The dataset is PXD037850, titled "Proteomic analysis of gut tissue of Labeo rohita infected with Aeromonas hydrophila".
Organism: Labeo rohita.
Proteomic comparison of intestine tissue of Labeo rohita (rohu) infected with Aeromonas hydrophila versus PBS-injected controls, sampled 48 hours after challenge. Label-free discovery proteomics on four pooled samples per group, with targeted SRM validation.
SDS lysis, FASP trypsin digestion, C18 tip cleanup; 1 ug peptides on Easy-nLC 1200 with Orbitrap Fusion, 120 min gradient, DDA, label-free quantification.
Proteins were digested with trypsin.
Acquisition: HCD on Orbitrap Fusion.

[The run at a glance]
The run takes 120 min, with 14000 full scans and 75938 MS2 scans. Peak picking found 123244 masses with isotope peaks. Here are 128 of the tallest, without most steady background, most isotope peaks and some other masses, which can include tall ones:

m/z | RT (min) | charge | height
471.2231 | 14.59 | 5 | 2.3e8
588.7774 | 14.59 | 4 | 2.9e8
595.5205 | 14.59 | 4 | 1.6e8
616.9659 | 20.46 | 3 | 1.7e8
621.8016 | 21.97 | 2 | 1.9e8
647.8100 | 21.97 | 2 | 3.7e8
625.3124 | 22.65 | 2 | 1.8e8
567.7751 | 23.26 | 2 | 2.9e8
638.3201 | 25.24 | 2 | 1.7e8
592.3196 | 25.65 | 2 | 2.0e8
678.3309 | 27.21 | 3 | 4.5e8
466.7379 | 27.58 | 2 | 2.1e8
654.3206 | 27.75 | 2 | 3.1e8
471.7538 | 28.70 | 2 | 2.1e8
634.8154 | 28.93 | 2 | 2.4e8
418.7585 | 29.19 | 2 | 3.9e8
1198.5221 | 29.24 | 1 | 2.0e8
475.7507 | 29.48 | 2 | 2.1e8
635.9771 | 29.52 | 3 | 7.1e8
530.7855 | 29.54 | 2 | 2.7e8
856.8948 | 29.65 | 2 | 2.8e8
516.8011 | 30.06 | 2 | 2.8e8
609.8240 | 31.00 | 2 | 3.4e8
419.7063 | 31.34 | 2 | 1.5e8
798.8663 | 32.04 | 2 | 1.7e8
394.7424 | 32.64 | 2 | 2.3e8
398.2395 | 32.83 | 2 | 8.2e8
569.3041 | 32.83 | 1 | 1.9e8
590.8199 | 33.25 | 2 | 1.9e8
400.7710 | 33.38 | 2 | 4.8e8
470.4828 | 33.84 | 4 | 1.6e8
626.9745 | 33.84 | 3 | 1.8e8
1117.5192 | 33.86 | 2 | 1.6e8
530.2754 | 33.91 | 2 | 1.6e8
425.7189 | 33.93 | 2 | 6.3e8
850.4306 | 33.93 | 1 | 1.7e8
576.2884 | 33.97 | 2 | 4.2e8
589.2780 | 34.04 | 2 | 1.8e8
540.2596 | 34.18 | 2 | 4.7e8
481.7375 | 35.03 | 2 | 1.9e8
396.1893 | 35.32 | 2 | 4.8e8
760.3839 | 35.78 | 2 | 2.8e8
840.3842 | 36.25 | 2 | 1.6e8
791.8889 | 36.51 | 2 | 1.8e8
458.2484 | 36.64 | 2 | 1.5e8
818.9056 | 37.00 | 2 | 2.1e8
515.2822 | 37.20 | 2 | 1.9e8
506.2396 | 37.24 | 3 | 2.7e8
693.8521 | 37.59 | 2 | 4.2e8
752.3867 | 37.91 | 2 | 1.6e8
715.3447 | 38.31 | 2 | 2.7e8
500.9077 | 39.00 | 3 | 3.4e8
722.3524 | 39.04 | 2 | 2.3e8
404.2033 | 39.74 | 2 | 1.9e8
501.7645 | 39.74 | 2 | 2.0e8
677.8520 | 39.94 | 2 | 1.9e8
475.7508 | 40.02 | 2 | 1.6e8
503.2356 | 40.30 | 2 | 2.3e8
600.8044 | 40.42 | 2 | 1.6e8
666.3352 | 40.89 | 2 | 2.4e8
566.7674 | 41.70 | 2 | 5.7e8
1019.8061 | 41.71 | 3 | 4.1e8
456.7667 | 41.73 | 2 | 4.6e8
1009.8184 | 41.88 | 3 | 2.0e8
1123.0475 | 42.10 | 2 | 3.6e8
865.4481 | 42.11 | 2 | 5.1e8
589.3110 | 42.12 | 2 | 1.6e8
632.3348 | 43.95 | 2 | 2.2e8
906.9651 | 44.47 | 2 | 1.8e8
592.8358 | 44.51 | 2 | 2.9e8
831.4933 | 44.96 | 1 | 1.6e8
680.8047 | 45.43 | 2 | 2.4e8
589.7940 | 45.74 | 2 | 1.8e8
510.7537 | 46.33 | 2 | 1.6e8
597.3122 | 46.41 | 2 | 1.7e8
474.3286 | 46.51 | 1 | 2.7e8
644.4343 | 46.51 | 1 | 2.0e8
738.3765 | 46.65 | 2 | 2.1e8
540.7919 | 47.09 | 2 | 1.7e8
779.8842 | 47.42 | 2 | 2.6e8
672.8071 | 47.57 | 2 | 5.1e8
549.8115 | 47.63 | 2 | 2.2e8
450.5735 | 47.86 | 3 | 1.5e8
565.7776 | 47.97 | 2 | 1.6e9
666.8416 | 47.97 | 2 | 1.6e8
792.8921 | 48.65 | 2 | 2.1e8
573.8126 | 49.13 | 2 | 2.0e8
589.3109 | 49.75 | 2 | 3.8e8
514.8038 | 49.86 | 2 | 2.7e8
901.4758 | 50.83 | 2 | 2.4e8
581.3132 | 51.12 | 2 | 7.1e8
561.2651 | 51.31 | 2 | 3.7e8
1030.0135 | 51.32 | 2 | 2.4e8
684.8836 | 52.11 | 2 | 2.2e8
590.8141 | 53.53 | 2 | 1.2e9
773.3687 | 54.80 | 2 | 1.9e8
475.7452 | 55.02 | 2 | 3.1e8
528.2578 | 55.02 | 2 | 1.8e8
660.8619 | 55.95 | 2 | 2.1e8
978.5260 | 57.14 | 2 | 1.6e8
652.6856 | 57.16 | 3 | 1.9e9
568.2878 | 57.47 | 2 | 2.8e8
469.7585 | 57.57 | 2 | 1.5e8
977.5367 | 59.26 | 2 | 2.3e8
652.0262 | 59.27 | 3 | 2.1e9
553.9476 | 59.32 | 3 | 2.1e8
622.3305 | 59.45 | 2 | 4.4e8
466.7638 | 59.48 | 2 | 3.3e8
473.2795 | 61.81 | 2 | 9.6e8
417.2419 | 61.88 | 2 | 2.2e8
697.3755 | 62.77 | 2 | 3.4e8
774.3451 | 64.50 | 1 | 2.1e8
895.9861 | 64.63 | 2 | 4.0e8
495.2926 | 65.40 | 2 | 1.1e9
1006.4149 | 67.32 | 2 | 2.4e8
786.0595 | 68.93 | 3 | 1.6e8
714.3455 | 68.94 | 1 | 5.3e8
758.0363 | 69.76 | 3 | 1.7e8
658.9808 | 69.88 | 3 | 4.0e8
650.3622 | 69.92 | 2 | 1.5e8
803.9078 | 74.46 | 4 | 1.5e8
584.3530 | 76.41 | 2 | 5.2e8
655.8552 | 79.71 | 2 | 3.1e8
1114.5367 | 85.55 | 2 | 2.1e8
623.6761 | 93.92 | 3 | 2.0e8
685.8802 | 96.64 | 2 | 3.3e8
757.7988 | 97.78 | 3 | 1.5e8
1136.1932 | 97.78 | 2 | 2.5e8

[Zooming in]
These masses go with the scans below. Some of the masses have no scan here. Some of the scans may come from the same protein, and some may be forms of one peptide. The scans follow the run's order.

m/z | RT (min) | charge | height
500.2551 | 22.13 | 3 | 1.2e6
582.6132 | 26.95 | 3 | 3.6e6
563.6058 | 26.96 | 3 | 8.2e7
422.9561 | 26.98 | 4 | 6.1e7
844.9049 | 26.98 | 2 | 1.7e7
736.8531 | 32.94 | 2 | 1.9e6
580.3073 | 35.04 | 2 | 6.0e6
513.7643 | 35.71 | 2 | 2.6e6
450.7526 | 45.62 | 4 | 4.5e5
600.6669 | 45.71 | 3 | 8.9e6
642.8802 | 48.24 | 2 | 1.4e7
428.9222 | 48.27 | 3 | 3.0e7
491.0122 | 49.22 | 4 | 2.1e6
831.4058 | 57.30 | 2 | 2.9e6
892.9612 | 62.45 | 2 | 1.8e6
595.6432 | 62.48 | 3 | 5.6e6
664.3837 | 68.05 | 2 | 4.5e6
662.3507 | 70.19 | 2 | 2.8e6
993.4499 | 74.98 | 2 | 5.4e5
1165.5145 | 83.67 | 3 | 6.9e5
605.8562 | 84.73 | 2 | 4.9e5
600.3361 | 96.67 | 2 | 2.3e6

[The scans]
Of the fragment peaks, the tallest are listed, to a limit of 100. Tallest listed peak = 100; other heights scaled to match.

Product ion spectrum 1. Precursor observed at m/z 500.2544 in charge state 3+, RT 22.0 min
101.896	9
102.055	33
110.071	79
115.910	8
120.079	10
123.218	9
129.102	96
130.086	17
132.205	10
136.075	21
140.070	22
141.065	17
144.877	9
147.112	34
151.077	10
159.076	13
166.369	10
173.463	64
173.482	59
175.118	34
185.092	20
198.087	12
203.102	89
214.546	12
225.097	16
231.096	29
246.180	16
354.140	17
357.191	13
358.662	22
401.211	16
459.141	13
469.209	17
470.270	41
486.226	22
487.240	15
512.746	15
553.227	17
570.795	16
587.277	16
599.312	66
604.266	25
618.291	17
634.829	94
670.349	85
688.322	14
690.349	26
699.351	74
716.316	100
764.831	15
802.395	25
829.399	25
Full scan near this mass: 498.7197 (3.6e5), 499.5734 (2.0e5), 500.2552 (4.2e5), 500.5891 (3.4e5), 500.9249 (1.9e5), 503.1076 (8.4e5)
Interpreted peaks: 147.112: y1 +K, 246.180: y2 +V, 470.270: y4 +SH, 599.312: y5 +E, 670.349: y6 +A, 634.829: y11++, 699.351: y12++ +E, 231.096: b2 +TE, 587.277: b5 +ERA, 716.316: b6 +E, 358.662: b6++, 829.399: b7 +L, 129.102: y1-H2O, 130.086: y1-NH3, 690.349: y12-H2O++, 203.102: a2, 688.322: a6, 225.097: SH internal, 354.140: ESH internal, 486.226: EERA internal, 102.055: immonium E, 110.071: immonium H
Interpretation: TEERAELAESHVK
Reliability: very high
Runners-up: none
Source protein: Tropomyosin alpha-1 chain (ROHU_019143, A0A498LB17)

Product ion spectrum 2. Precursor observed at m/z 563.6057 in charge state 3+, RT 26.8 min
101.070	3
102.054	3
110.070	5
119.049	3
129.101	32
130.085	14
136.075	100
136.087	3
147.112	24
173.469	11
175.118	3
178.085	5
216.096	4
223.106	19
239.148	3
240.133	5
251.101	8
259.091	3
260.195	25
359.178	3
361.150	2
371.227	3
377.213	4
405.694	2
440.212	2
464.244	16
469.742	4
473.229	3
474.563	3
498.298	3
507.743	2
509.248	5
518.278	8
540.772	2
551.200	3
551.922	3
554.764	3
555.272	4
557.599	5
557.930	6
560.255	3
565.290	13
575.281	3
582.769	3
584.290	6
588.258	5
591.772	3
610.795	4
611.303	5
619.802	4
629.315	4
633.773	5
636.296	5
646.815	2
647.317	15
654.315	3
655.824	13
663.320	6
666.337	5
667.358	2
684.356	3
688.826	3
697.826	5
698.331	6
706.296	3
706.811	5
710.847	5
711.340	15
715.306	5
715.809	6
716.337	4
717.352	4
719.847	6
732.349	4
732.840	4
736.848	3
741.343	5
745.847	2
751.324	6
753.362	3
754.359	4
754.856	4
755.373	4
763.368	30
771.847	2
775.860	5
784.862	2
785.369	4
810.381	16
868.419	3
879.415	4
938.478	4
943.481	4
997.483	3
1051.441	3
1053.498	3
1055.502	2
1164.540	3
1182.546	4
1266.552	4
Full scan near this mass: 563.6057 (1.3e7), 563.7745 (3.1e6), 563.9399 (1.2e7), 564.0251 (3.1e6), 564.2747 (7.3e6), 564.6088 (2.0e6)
Interpreted peaks: 147.112: y1 +K, 260.195: y2 +I, 518.278: y4 +EE, 647.317: y5 +E, 810.381: y6 +Y, 405.694: y6++, 938.478: y7 +K, 469.742: y7++, 1053.498: y8 +D, 1182.546: y9 +E, 591.772: y9++, 655.824: y10++ +K, 719.847: y11++ +Q, 763.368: y12++ +S, 509.248: y12+++, 251.101: b2 +YS, 636.296: b5 +QKE, 751.324: b6 +D, 879.415: b7 +K, 440.212: b7++, 715.306: b11++, 771.847: b12++ +I, 129.101: y1-H2O, 130.085: y1-NH3, 371.227: y3-H2O, 629.315: y5-H2O, 1164.540: y9-H2O, 582.769: y9-H2O++, 646.815: y10-H2O++, 710.847: y11-H2O++, 711.340: y11-NH3++, 754.359: y12-H2O++, 754.856: y12-NH3++, 361.150: b3-H2O, 706.296: b11-H2O++, 223.106: a2, 557.599: precursor-H2O+++, 557.930: precursor-NH3+++, 216.096: SQ internal, 259.091: EE internal, 473.229: SQKE internal, 101.070: immonium Q, 102.054: immonium E, 136.075: immonium Y, 715.809: b11++ isotope
Interpretation: YSQKEDKYEEEIK
Reliability: very high
Runners-up: none
Source protein: Tropomyosin alpha-1 chain (ROHU_019143, A0A498LB17)

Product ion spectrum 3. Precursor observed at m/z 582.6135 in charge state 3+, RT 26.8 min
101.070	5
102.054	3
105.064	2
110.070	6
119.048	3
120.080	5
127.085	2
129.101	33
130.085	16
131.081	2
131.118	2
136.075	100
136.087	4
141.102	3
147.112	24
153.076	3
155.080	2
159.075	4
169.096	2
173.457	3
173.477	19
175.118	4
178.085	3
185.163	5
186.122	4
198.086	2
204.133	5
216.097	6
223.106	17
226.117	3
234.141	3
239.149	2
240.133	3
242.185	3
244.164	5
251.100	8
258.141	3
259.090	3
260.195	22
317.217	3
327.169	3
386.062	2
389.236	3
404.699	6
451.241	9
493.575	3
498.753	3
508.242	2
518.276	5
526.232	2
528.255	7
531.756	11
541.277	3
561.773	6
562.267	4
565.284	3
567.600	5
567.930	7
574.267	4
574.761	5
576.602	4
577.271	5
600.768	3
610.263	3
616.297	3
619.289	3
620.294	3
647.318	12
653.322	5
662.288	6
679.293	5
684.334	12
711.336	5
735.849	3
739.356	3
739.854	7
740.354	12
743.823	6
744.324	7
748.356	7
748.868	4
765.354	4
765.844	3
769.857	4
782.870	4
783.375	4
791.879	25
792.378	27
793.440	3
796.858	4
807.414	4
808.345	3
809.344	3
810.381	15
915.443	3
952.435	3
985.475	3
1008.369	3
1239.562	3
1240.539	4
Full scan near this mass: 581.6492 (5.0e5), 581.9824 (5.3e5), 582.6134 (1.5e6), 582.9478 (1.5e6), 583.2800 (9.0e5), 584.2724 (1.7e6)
Interpreted peaks: 147.112: y1 +K, 260.195: y2 +I, 389.236: y3 +E, 518.276: y4 +E, 647.318: y5 +E, 810.381: y6 +Y, 1239.562: y9 +E[+57.0215]DK, 620.294: y9++, 684.334: y10++ +K, 748.356: y11++ +Q, 791.879: y12++ +S, 528.255: y12+++, 251.100: b2 +YS, 808.345: b6, 679.293: b10++, 743.823: b11++ +E, 129.101: y1-H2O, 130.085: y1-NH3, 242.185: y2-H2O, 792.378: y6-H2O, 739.356: y11-H2O++, 739.854: y11-NH3++, 782.870: y12-H2O++, 223.106: a2, 576.602: precursor-H2O+++, 198.086: SQ-H2O internal, 216.097: SQ internal, 259.090: EE internal, 101.070: immonium Q, 102.054: immonium E, 136.075: immonium Y, 740.354: y11-NH3++ isotope, 744.324: b11++ isotope, 783.375: y12-H2O++ isotope, 809.344: b6 isotope
Interpretation: YSQKE[+57.0215]DKYEEEIK
Reliability: low
Runners-up: YSQKED[+57.0215]KYEEEIK - very low
The site of the modification is ambiguous.
Source protein: Tropomyosin alpha-1 chain (ROHU_019143, A0A498LB17), if the peptide is right

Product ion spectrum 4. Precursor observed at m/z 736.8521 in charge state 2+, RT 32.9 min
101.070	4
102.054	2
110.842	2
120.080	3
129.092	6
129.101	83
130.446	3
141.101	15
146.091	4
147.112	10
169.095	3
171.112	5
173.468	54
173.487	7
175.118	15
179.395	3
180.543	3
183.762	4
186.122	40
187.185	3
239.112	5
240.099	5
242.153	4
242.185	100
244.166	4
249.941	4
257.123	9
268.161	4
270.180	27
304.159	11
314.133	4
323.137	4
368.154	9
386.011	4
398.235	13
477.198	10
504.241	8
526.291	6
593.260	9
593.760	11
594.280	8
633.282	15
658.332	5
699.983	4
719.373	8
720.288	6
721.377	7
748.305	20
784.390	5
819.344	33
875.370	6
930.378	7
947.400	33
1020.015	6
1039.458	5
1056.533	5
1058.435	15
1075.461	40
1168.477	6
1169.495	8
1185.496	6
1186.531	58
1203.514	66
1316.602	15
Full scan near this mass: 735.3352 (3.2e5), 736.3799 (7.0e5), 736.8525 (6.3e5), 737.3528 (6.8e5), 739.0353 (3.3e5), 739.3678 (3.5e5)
Interpreted peaks: 175.118: y1 +R, 304.159: y2 +E, 504.241: y4 +AE, 633.282: y5 +E, 748.305: y6 +D, 819.344: y7 +A, 947.400: y8 +Q, 1075.461: y9 +Q, 1203.514: y10 +Q, 1316.602: y11 +L, 270.180: b2 +[+57.0215]-VL, 398.235: b3 +Q, 526.291: b4 +Q, 930.378: y8-NH3, 1058.435: y9-NH3, 1185.496: y10-H2O, 593.260: y10-H2O++, 129.101: a1, 242.185: a2, 257.123: QQ internal, 101.070: immonium Q, 102.054: immonium E, 593.760: y10-H2O++ isotope
Interpretation: [+57.0215]-VLQQQADEAEER
Reliability: high
Runners-up: none
Source protein: Tropomyosin alpha-1 chain (ROHU_019143, A0A498LB17)

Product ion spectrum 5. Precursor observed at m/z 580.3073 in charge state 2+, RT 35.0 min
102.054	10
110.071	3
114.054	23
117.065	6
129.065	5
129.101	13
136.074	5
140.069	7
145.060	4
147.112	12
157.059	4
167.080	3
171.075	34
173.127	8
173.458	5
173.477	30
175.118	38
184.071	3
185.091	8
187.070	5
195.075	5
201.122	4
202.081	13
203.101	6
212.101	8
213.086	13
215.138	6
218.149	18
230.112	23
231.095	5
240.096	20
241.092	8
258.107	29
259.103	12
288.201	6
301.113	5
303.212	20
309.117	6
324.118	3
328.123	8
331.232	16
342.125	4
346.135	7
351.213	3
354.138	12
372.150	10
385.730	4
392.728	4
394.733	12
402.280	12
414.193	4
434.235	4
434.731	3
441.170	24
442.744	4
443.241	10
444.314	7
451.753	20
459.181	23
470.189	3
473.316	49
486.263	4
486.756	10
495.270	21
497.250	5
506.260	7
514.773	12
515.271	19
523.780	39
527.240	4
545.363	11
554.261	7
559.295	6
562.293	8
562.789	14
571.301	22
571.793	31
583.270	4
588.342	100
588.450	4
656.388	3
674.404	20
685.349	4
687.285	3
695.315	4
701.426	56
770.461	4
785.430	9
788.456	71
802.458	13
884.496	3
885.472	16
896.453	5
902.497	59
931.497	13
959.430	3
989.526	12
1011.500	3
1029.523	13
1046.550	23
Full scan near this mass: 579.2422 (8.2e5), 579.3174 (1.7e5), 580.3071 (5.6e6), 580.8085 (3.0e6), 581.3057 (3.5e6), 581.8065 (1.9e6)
Interpreted peaks: 175.118: y1 +R, 303.212: y2 +K, 402.280: y3 +V, 473.316: y4 +A, 588.342: y5 +D, 701.426: y6 +I, 351.213: y6++, 788.456: y7 +S, 394.733: y7++, 902.497: y8 +N, 451.753: y8++, 989.526: y9 +S, 495.270: y9++, 1046.550: y10 +G, 523.780: y10++, 114.054: b1 +[+42.0106]-A, 171.075: b2 +G, 258.107: b3 +S, 372.150: b4 +N, 459.181: b5 +S, 687.285: b7 +ID, 385.730: y7-H2O++, 884.496: y8-H2O, 885.472: y8-NH3, 442.744: y8-H2O++, 443.241: y8-NH3++, 486.263: y9-H2O++, 486.756: y9-NH3++, 1029.523: y10-NH3, 514.773: y10-H2O++, 515.271: y10-NH3++, 240.096: b3-H2O, 354.138: b4-H2O, 441.170: b5-H2O, 230.112: a3, 571.301: precursor-H2O++, 571.793: precursor-NH3++, 117.065: GS-CO internal, 145.060: GS internal, 173.127: SI-CO internal, 184.071: SN-H2O internal, 187.070: DA internal, 201.122: SI internal, 202.081: SN internal, 241.092: GSN-H2O internal, 259.103: GSN internal, 346.135: GSNS internal
Interpretation: [+42.0106]-AGSNSIDAVKR
Reliability: very high
Runners-up: none
Source protein: Tropomyosin alpha-1 chain (ROHU_019143, A0A498LB17)

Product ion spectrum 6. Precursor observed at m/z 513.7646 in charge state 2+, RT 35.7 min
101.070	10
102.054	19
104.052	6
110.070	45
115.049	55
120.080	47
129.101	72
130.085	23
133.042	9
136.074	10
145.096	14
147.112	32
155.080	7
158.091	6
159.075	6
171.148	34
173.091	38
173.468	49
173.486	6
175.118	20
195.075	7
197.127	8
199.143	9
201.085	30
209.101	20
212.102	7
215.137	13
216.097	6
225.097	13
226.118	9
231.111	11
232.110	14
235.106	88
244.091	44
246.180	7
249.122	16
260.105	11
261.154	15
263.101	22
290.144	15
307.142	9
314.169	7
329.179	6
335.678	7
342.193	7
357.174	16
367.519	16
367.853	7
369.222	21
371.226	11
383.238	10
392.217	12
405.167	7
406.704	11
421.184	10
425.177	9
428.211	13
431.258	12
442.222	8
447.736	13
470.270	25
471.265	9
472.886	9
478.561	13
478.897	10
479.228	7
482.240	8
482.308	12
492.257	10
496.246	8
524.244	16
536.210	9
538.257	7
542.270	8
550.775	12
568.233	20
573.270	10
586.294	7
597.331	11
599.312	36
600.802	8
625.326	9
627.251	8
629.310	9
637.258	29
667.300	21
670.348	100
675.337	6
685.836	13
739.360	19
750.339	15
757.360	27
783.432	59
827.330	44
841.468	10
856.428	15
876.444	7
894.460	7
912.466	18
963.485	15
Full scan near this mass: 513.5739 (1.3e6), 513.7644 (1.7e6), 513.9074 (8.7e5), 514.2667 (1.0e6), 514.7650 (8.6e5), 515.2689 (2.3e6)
Compared with scan 1, the neutral mass is about 472.23 Da lighter. Recurring here: scan 1's y1, y2, y4, y5 and y6. Shifted by that mass: that scan's b5 to 115.049 (b1 here), b6 to 244.091 (b2 here), b7 to 357.174 (b3 here).
Interpreted peaks: 147.112: y1 +K, 246.180: y2 +V, 383.238: y3 +H, 470.270: y4 +S, 599.312: y5 +E, 670.348: y6 +A, 335.678: y6++, 783.432: y7 +L, 392.217: y7++, 912.466: y8 +E, 115.049: b1 +[+43.0058]-A, 244.091: b2 +E, 357.174: b3 +L, 428.211: b4 +A, 129.101: y1-H2O, 130.085: y1-NH3, 894.460: y8-H2O, 447.736: y8-H2O++, 216.097: a2, 329.179: a3, 314.169: ELA internal, 425.177: AESH internal, 102.054: immonium E, 110.070: immonium H
Interpretation: [+43.0058]-AELAESHVK
Reliability: high
Runners-up: none
Source protein: Tropomyosin alpha-1 chain (ROHU_019143, A0A498LB17)

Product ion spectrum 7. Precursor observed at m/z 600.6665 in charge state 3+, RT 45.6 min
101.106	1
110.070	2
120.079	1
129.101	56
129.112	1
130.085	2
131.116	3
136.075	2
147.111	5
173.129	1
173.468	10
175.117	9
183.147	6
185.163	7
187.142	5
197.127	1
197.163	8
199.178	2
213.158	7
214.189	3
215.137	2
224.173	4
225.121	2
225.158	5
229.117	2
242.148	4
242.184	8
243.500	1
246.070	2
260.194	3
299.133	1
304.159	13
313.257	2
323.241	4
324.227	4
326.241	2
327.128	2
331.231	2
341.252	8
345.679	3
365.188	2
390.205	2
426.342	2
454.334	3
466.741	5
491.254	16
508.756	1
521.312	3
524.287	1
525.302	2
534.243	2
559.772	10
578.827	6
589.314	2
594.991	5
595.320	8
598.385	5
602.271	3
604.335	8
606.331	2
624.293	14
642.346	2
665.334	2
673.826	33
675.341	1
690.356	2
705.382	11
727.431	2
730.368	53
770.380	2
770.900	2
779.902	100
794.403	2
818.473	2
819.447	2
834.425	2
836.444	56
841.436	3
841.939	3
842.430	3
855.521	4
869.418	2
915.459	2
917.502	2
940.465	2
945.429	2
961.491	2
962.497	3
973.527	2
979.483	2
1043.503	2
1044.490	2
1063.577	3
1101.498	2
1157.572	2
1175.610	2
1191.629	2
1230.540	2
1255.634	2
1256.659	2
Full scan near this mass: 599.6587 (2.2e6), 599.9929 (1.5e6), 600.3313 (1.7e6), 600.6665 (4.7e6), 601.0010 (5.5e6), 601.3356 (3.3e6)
Interpreted peaks: 175.117: y1 +R, 304.159: y2 +E, 534.243: y4 +TE, 690.356: y5 +R, 345.679: y5++, 466.741: y7++ +LE, 559.772: y9++ +GE, 624.293: y10++ +E, 673.826: y11++ +V, 730.368: y12++ +I, 779.902: y13++ +V, 836.444: y14++ +L, 242.184: b2 +KL, 341.252: b3 +V, 454.334: b4 +I, 1043.503: y8-H2O, 1044.490: y8-NH3, 1101.498: y9-NH3, 1230.540: y10-NH3, 770.900: y13-H2O++, 224.173: b2-H2O, 225.158: b2-NH3, 323.241: b3-H2O, 324.227: b3-NH3, 101.106: a1, 214.189: a2, 313.257: a3, 426.342: a4, 594.991: precursor-NH3+++, 185.163: LV-CO internal, 213.158: LV internal, 229.117: VE internal, 326.241: LVI internal, 129.112: immonium R, 595.320: precursor-NH3+++ isotope
Interpretation: KLVIVEGELERTEER
Reliability: very high
Runners-up: none
Source protein: Tropomyosin alpha-1 chain (ROHU_019143, A0A498LB17)
Looks chimeric with: LQLNHQTGSLTITNTR (3+), giving 242.148: b2, 390.205: y3, 491.254: y4, 604.335: y5, 606.331: b5, 705.382: y6, 979.483: b9, 1191.629: y11

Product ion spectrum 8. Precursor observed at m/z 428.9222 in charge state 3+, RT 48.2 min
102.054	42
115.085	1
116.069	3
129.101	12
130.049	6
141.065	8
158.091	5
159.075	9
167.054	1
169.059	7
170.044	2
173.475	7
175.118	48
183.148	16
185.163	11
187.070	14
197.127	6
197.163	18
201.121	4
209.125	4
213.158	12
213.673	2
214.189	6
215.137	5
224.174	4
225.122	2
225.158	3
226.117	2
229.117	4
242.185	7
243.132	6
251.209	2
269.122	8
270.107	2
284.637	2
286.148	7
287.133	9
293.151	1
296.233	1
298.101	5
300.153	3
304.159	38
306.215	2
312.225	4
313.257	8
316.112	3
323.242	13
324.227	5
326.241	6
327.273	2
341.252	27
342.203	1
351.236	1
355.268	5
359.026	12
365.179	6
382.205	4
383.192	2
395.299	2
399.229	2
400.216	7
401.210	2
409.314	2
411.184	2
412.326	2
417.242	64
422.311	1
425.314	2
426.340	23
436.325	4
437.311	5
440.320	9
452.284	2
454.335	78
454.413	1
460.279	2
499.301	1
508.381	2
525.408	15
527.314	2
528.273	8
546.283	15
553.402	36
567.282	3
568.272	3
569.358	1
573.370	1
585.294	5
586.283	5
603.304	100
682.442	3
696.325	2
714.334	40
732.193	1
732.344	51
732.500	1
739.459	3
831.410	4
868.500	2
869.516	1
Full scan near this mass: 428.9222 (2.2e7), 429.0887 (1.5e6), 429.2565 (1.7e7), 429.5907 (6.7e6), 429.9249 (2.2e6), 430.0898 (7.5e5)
Compared with scan 7, the neutral mass is about 515.23 Da lighter. Recurring here: scan 7's b2, b3, b4, y1 and y2. Moved by the same mass, divided by the ion's charge: scan 7's y7++ to 209.125 (y3++ here).
Interpreted peaks: 175.118: y1 +R, 304.159: y2 +E, 417.242: y3 +L, 209.125: y3++, 546.283: y4 +E, 603.304: y5 +G, 732.344: y6 +E, 831.410: y7 +V, 242.185: b2 +KL, 341.252: b3 +V, 454.335: b4 +I, 553.402: b5 +V, 682.442: b6 +E, 739.459: b7 +G, 868.500: b8 +E, 158.091: y1-NH3, 286.148: y2-H2O, 287.133: y2-NH3, 399.229: y3-H2O, 400.216: y3-NH3, 528.273: y4-H2O, 585.294: y5-H2O, 586.283: y5-NH3, 293.151: y5-H2O++, 714.334: y6-H2O, 224.174: b2-H2O, 225.158: b2-NH3, 323.242: b3-H2O, 324.227: b3-NH3, 436.325: b4-H2O, 437.311: b4-NH3, 214.189: a2, 313.257: a3, 426.340: a4, 525.408: a5, 159.075: EG-CO internal, 169.059: EG-H2O internal, 185.163: LV-CO internal, 187.070: EG internal, 201.121: VE-CO internal, 213.158: LV internal, 215.137: EL-CO internal, 225.122: EL-H2O internal, 229.117: VE internal, 243.132: EL internal, 298.101: EGE-H2O internal, 300.153: GEL internal, 312.225: VIV internal, 316.112: EGE internal, 326.241: LVI internal, 102.054: immonium E
Interpretation: KLVIVEGELER
Reliability: very high
Runners-up: none
Source protein: Tropomyosin alpha-1 chain (ROHU_019143, A0A498LB17)

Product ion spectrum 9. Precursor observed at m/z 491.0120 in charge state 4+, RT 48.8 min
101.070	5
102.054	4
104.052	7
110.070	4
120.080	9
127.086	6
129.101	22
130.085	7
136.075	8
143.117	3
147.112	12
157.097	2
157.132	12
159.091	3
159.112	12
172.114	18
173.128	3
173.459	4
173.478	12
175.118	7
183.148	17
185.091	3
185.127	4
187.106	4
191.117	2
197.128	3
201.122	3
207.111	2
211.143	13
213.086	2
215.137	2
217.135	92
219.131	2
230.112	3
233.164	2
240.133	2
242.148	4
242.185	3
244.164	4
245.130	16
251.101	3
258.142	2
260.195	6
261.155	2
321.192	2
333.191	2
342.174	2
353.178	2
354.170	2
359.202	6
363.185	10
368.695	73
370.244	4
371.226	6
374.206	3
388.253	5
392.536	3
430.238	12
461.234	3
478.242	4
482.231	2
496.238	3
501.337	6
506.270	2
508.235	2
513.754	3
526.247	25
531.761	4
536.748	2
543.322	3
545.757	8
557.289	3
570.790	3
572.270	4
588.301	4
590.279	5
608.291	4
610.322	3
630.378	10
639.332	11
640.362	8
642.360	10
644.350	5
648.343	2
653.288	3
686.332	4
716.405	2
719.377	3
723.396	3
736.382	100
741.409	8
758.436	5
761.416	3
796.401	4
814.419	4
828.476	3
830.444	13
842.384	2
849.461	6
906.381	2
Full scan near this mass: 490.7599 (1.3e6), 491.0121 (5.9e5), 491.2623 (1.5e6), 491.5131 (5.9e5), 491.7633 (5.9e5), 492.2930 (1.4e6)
Interpreted peaks: 147.112: y1 +K, 260.195: y2 +L, 388.253: y3 +Q, 501.337: y4 +I, 630.378: y5 +E, 758.436: y6 +Q, 185.127: b2 +AL, 557.289: b5 +KDE, 686.332: b6 +E, 814.419: b7 +K, 545.757: b9++ +M[+15.9949]E, 129.101: y1-H2O, 130.085: y1-NH3, 242.185: y2-H2O, 370.244: y3-H2O, 371.226: y3-NH3, 741.409: y6-NH3, 536.748: b9-H2O++, 157.132: a2, 101.070: immonium Q, 102.054: immonium E, 104.052: immonium M
Interpretation: ALKDEEKM[+15.9949]EIQEIQLK
Reliability: low
Runners-up: ALKDEEKM[+15.9949]ELQEIQLK - low
These differ only by I and L, which have the same mass.
Source protein: Tropomyosin alpha-1 chain (ROHU_019143, A0A498LB17)

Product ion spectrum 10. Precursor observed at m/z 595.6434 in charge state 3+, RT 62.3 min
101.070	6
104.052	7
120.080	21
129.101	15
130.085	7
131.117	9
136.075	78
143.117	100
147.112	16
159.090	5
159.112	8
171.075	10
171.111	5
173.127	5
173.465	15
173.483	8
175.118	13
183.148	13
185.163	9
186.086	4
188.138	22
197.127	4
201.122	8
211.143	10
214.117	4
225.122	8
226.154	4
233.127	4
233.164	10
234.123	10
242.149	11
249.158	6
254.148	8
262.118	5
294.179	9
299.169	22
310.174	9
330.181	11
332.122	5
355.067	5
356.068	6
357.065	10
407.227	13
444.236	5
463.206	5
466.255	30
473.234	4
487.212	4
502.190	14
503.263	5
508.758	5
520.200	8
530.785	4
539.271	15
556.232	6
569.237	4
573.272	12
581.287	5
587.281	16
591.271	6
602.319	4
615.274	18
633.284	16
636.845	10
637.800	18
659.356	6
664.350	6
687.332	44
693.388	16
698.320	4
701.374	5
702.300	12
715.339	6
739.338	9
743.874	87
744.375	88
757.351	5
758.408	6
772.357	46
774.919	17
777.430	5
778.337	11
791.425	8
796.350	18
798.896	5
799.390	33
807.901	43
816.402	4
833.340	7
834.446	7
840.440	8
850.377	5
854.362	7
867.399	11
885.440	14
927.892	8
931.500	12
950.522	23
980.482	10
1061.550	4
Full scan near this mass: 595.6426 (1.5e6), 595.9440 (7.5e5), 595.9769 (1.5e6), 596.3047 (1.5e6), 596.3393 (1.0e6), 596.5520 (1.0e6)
Interpreted peaks: 175.118: y1 +R, 659.356: y5, 330.181: y5++, 444.236: y7++ +LD, 508.758: y8++ +E, 573.272: y9++ +E, 637.800: y10++ +E, 687.332: y11++ +V, 743.874: y12++ +L, 807.901: y13++ +Q, 171.111: b1 +[+57.0215]-I, 299.169: b2 +Q, 757.351: y6-NH3, 798.896: y13-H2O++, 799.390: y13-NH3++, 143.117: a1, 101.070: immonium Q, 744.375: y12++ isotope
Interpretation: [+57.0215]-IQLVEEELDRAQER
Reliability: high
Runners-up: none
Source protein: Tropomyosin alpha-1 chain (ROHU_019143, A0A498LB17)

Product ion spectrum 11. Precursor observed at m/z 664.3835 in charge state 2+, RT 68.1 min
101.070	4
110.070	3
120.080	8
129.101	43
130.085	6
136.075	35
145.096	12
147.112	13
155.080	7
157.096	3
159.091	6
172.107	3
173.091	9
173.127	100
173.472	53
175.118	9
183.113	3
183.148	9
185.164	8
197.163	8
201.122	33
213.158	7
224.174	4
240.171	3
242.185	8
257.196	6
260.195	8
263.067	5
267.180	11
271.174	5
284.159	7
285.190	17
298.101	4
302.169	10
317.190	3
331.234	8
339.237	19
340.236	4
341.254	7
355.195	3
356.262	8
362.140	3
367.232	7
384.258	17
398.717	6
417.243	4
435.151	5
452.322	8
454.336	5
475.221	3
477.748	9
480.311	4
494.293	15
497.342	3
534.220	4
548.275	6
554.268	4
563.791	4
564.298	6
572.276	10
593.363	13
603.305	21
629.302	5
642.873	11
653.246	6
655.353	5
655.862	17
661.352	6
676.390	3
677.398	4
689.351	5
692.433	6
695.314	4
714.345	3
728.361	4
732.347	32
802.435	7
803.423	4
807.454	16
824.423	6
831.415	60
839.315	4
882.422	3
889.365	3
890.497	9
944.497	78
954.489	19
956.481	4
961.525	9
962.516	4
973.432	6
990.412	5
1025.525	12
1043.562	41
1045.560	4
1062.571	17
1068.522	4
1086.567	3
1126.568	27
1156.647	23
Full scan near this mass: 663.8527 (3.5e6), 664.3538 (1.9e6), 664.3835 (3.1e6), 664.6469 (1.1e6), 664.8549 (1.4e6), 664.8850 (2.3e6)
Relative to scan 8, the neutral mass is about 43.01 Da heavier. The peaks in common include scan 8's y1, y3, y5, y6 and y7. Moved by the same mass: scan 8's b2 to 285.190, b3 to 384.258, b4 to 497.342.
Interpreted peaks: 175.118: y1 +R, 417.243: y3 +LE, 603.305: y5 +GE, 732.347: y6 +E, 831.415: y7 +V, 944.497: y8 +I, 1043.562: y9 +V, 1156.647: y10 +L, 172.107: b1 +[+43.0058]-K, 285.190: b2 +L, 384.258: b3 +V, 497.342: b4 +I, 267.180: b2-H2O, 367.232: b3-NH3, 480.311: b4-NH3, 257.196: a2, 356.262: a3, 655.862: precursor-NH3++
Interpretation: [+43.0058]-KLVIVEGELER
Reliability: moderate
Runners-up: K[+43.0058]LVIVEGELER - very low
The site of the modification is ambiguous.
Source protein: Tropomyosin alpha-1 chain (ROHU_019143, A0A498LB17)

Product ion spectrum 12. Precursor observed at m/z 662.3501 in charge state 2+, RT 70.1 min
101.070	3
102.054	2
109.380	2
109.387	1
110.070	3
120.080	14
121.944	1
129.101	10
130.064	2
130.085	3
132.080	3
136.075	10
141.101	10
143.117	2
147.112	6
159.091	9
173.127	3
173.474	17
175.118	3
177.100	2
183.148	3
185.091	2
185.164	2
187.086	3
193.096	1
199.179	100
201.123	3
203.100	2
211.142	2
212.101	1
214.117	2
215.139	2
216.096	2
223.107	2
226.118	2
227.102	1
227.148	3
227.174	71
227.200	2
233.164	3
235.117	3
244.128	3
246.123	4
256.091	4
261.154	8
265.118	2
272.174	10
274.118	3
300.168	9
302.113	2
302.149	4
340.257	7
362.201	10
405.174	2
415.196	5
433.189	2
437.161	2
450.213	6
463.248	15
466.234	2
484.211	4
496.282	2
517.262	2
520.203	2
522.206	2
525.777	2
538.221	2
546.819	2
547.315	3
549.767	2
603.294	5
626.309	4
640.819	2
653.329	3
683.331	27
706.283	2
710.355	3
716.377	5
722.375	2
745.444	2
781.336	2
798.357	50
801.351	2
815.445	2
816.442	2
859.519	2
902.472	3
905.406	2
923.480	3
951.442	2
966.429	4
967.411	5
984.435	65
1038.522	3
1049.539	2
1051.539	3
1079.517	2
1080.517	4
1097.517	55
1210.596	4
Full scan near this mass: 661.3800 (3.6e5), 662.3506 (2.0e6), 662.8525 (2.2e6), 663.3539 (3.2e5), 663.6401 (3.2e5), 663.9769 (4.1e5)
Interpreted peaks: 147.112: y1 +K, 261.154: y2 +N, 362.201: y3 +T, 463.248: y4 +T, 626.309: y5 +Y, 683.331: y6 +G, 798.357: y7 +D, 984.435: y8 +W, 1097.517: y9 +I, 1210.596: y10 +I, 227.174: b2 +LI, 340.257: b3 +I, 129.101: y1-H2O, 130.085: y1-NH3, 244.128: y2-NH3, 781.336: y7-NH3, 966.429: y8-H2O, 967.411: y8-NH3, 484.211: y8-NH3++, 1079.517: y9-H2O, 199.179: a2, 185.091: TT-H2O internal, 203.100: TT internal, 216.096: TN internal, 265.118: YT internal, 272.174: IW-CO internal, 274.118: WD-CO internal, 300.168: IW internal, 302.113: WD internal, 415.196: IWD internal, 437.161: DGYT internal, 136.075: immonium Y, 159.091: immonium W
Interpretation: LIIWDGYTTNK
Reliability: very high
Runners-up: none
Source protein: Guanine nucleotide-binding protein G(I)/G(S)/G(T) subunit beta-1 (H4Q32_023105, A0ABQ8M9P7)

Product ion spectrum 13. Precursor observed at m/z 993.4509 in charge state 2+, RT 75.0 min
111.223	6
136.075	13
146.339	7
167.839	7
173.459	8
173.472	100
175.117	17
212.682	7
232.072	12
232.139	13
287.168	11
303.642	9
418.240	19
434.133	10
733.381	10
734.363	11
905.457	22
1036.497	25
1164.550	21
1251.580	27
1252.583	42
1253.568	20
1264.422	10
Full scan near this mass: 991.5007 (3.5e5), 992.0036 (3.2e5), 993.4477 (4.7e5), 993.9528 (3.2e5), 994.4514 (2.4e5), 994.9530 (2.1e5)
Interpreted peaks: 175.117: y1 +R, 232.139: y2 +G, 418.240: y4 +SV, 733.381: y7 +SLD, 905.457: y9 +TA, 1036.497: y10 +M, 1164.550: y11 +Q, 1251.580: y12 +S, 232.072: b2 +AC[+57.0215], 434.133: b4 +SD
Interpretation: AC[+57.0215]SDSTLSQMTASLDSVGR
Reliability: very high
Runners-up: none
Source protein: Guanine nucleotide-binding protein G(I)/G(S)/G(T) subunit beta-1 (H4Q32_023105, A0ABQ8M9P7)

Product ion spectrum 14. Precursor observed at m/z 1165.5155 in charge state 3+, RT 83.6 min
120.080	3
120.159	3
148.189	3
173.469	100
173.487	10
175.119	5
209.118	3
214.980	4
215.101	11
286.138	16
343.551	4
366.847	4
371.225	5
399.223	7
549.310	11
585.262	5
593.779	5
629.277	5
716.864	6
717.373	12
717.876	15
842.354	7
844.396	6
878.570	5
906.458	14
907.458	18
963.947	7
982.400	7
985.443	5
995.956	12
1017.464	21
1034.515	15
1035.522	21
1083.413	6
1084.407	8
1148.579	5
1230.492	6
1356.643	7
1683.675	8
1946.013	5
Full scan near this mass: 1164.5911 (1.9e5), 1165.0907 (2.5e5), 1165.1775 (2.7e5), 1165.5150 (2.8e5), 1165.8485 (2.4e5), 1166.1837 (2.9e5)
Interpreted peaks: 175.119: y1 +R, 982.400: y9, 1230.492: y11 +FT, 1683.675: y16, 842.354: y16++, 844.396: b8, 593.779: b11++ +DIN, 1356.643: b13 +AV, 585.262: b11-NH3++, 120.080: immonium F
Interpretation: QSFTGHVSDINAVC[+57.0215]FFPNGNAFTTGSDDATC[+57.0215]R as its M+1 isotope
Reliability: low
Runners-up: none
Source protein: Guanine nucleotide-binding protein G(I)/G(S)/G(T) subunit beta-1 (H4Q32_023105, A0ABQ8M9P7), if the peptide is right

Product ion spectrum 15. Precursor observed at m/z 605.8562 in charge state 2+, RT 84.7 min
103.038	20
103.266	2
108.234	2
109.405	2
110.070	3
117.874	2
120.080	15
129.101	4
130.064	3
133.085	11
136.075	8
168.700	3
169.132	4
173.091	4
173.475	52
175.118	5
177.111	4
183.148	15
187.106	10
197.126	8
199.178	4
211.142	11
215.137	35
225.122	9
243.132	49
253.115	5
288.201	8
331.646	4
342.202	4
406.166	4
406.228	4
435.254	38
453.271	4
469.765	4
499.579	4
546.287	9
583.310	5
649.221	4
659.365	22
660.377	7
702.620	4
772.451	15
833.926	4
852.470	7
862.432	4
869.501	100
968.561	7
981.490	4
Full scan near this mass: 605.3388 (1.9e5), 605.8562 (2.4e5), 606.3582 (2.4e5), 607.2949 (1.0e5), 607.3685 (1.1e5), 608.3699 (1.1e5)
Interpreted peaks: 175.118: y1 +R, 288.201: y2 +L, 546.287: y4 +EE, 659.365: y5 +I, 772.451: y6 +L, 869.501: y7 +P, 435.254: y7++, 968.561: y8 +V, 243.132: b2 +EL, 342.202: b3 +V, 852.470: y7-NH3, 225.122: b2-H2O, 215.137: a2, 169.132: VP-CO internal, 183.148: PL-CO internal, 197.126: VP internal, 211.142: PL internal, 453.271: PLIE internal
Interpretation: ELVPLIEELR
Reliability: very high
Runners-up: none
Source protein: Ragulator complex LAMTOR3 (ROHU_028019, A0A498MDH4)

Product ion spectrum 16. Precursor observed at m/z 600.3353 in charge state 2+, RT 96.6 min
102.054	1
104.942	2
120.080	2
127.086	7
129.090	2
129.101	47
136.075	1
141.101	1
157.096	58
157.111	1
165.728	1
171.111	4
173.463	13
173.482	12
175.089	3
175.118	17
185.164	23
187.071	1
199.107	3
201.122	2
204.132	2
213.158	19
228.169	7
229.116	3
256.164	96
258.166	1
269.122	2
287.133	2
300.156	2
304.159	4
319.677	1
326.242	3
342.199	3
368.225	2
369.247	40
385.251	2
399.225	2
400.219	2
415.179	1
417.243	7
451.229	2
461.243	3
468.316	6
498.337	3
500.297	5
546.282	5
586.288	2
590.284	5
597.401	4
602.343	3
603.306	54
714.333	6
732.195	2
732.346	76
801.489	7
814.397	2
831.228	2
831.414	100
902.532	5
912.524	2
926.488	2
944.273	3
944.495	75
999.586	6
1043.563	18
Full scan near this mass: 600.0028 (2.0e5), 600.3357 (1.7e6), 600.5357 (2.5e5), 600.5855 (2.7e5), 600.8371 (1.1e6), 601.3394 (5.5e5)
Against scan 8, the neutral mass is about 85.09 Da lighter. The peaks in common include that scan's y1, y2, y3, y4, y5, y6 and y7. Moved by the same mass: scan 8's b2 to 157.096 (b1 here), b3 to 256.164 (b2 here), b4 to 369.247 (b3 here), b5 to 468.316 (b4 here).
Interpreted peaks: 175.118: y1 +R, 304.159: y2 +E, 417.243: y3 +L, 546.282: y4 +E, 603.306: y5 +G, 732.346: y6 +E, 831.414: y7 +V, 944.495: y8 +I, 1043.563: y9 +V, 157.096: b1 +[+43.0058]-L, 256.164: b2 +V, 369.247: b3 +I, 468.316: b4 +V, 287.133: y2-NH3, 400.219: y3-NH3, 714.333: y6-H2O, 926.488: y8-H2O, 129.101: a1, 228.169: a2, 185.164: VI-CO internal, 187.071: EG internal, 201.122: VE-CO internal, 213.158: VI internal, 229.116: VE internal, 300.156: GEL internal, 342.199: IVE internal, 415.179: VEGE internal, 102.054: immonium E
Interpretation: [+43.0058]-LVIVEGELER
Reliability: high
Runners-up: none
Source protein: Tropomyosin alpha-1 chain (ROHU_019143, A0A498LB17)

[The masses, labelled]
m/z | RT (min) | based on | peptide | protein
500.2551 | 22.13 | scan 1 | TEERAELAESHVK | Tropomyosin alpha-1 chain (A0A498LB17)
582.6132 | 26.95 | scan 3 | YSQKE[+57.0215]DKYEEEIK (only a guess) | Tropomyosin alpha-1 chain (A0A498LB17), if the peptide is right
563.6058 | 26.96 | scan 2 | YSQKEDKYEEEIK | Tropomyosin alpha-1 chain (A0A498LB17)
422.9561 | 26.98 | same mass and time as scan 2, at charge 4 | YSQKEDKYEEEIK | Tropomyosin alpha-1 chain (A0A498LB17)
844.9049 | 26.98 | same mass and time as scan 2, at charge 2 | YSQKEDKYEEEIK | Tropomyosin alpha-1 chain (A0A498LB17)
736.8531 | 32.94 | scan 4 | [+57.0215]-VLQQQADEAEER | Tropomyosin alpha-1 chain (A0A498LB17)
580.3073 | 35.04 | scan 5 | [+42.0106]-AGSNSIDAVKR | Tropomyosin alpha-1 chain (A0A498LB17)
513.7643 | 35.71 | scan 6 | [+43.0058]-AELAESHVK | Tropomyosin alpha-1 chain (A0A498LB17)
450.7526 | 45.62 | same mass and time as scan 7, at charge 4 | KLVIVEGELERTEER | Tropomyosin alpha-1 chain (A0A498LB17)
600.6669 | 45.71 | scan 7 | KLVIVEGELERTEER | Tropomyosin alpha-1 chain (A0A498LB17)
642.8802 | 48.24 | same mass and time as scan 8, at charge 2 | KLVIVEGELER | Tropomyosin alpha-1 chain (A0A498LB17)
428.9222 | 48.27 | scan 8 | KLVIVEGELER | Tropomyosin alpha-1 chain (A0A498LB17)
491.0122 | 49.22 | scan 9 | ALKDEEKM[+15.9949]EIQEIQLK (I or L uncertain) | Tropomyosin alpha-1 chain (A0A498LB17)
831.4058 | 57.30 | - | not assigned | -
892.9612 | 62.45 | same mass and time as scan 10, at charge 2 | [+57.0215]-IQLVEEELDRAQER | Tropomyosin alpha-1 chain (A0A498LB17)
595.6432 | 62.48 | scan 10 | [+57.0215]-IQLVEEELDRAQER | Tropomyosin alpha-1 chain (A0A498LB17)
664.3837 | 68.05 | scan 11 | [+43.0058]-KLVIVEGELER (site uncertain) | Tropomyosin alpha-1 chain (A0A498LB17)
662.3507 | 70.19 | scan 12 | LIIWDGYTTNK | Guanine nucleotide-binding protein G(I)/G(S)/G(T) subunit beta-1 (A0ABQ8M9P7)
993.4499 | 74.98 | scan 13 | AC[+57.0215]SDSTLSQMTASLDSVGR | Guanine nucleotide-binding protein G(I)/G(S)/G(T) subunit beta-1 (A0ABQ8M9P7)
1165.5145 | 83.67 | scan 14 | QSFTGHVSDINAVC[+57.0215]FFPNGNAFTTGSDDATC[+57.0215]R as its M+1 isotope (uncertain) | Guanine nucleotide-binding protein G(I)/G(S)/G(T) subunit beta-1 (A0ABQ8M9P7), if the peptide is right
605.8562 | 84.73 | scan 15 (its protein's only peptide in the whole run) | ELVPLIEELR | Ragulator complex LAMTOR3 (A0A498MDH4) (rests on one peptide)
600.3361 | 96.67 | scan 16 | [+43.0058]-LVIVEGELER | Tropomyosin alpha-1 chain (A0A498LB17)

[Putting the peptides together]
- Scans 1, 2, 4, 5, 6, 7, 8, 9, 10, 11 and 16: 10 peptides of Tropomyosin alpha-1 chain (ROHU_019143, A0A498LB17). These scans cover residues 2-12, 16-27, 56-69, 98-113, 132-155 and 178-190 of its 248 residues. Scan 3 may belong here too.
- Scans 12 and 13: 2 peptides of Guanine nucleotide-binding protein G(I)/G(S)/G(T) subunit beta-1 (H4Q32_023105, A0ABQ8M9P7). These scans cover residues 88-106 and 143-153 of its 404 residues. Scan 14 may belong here too.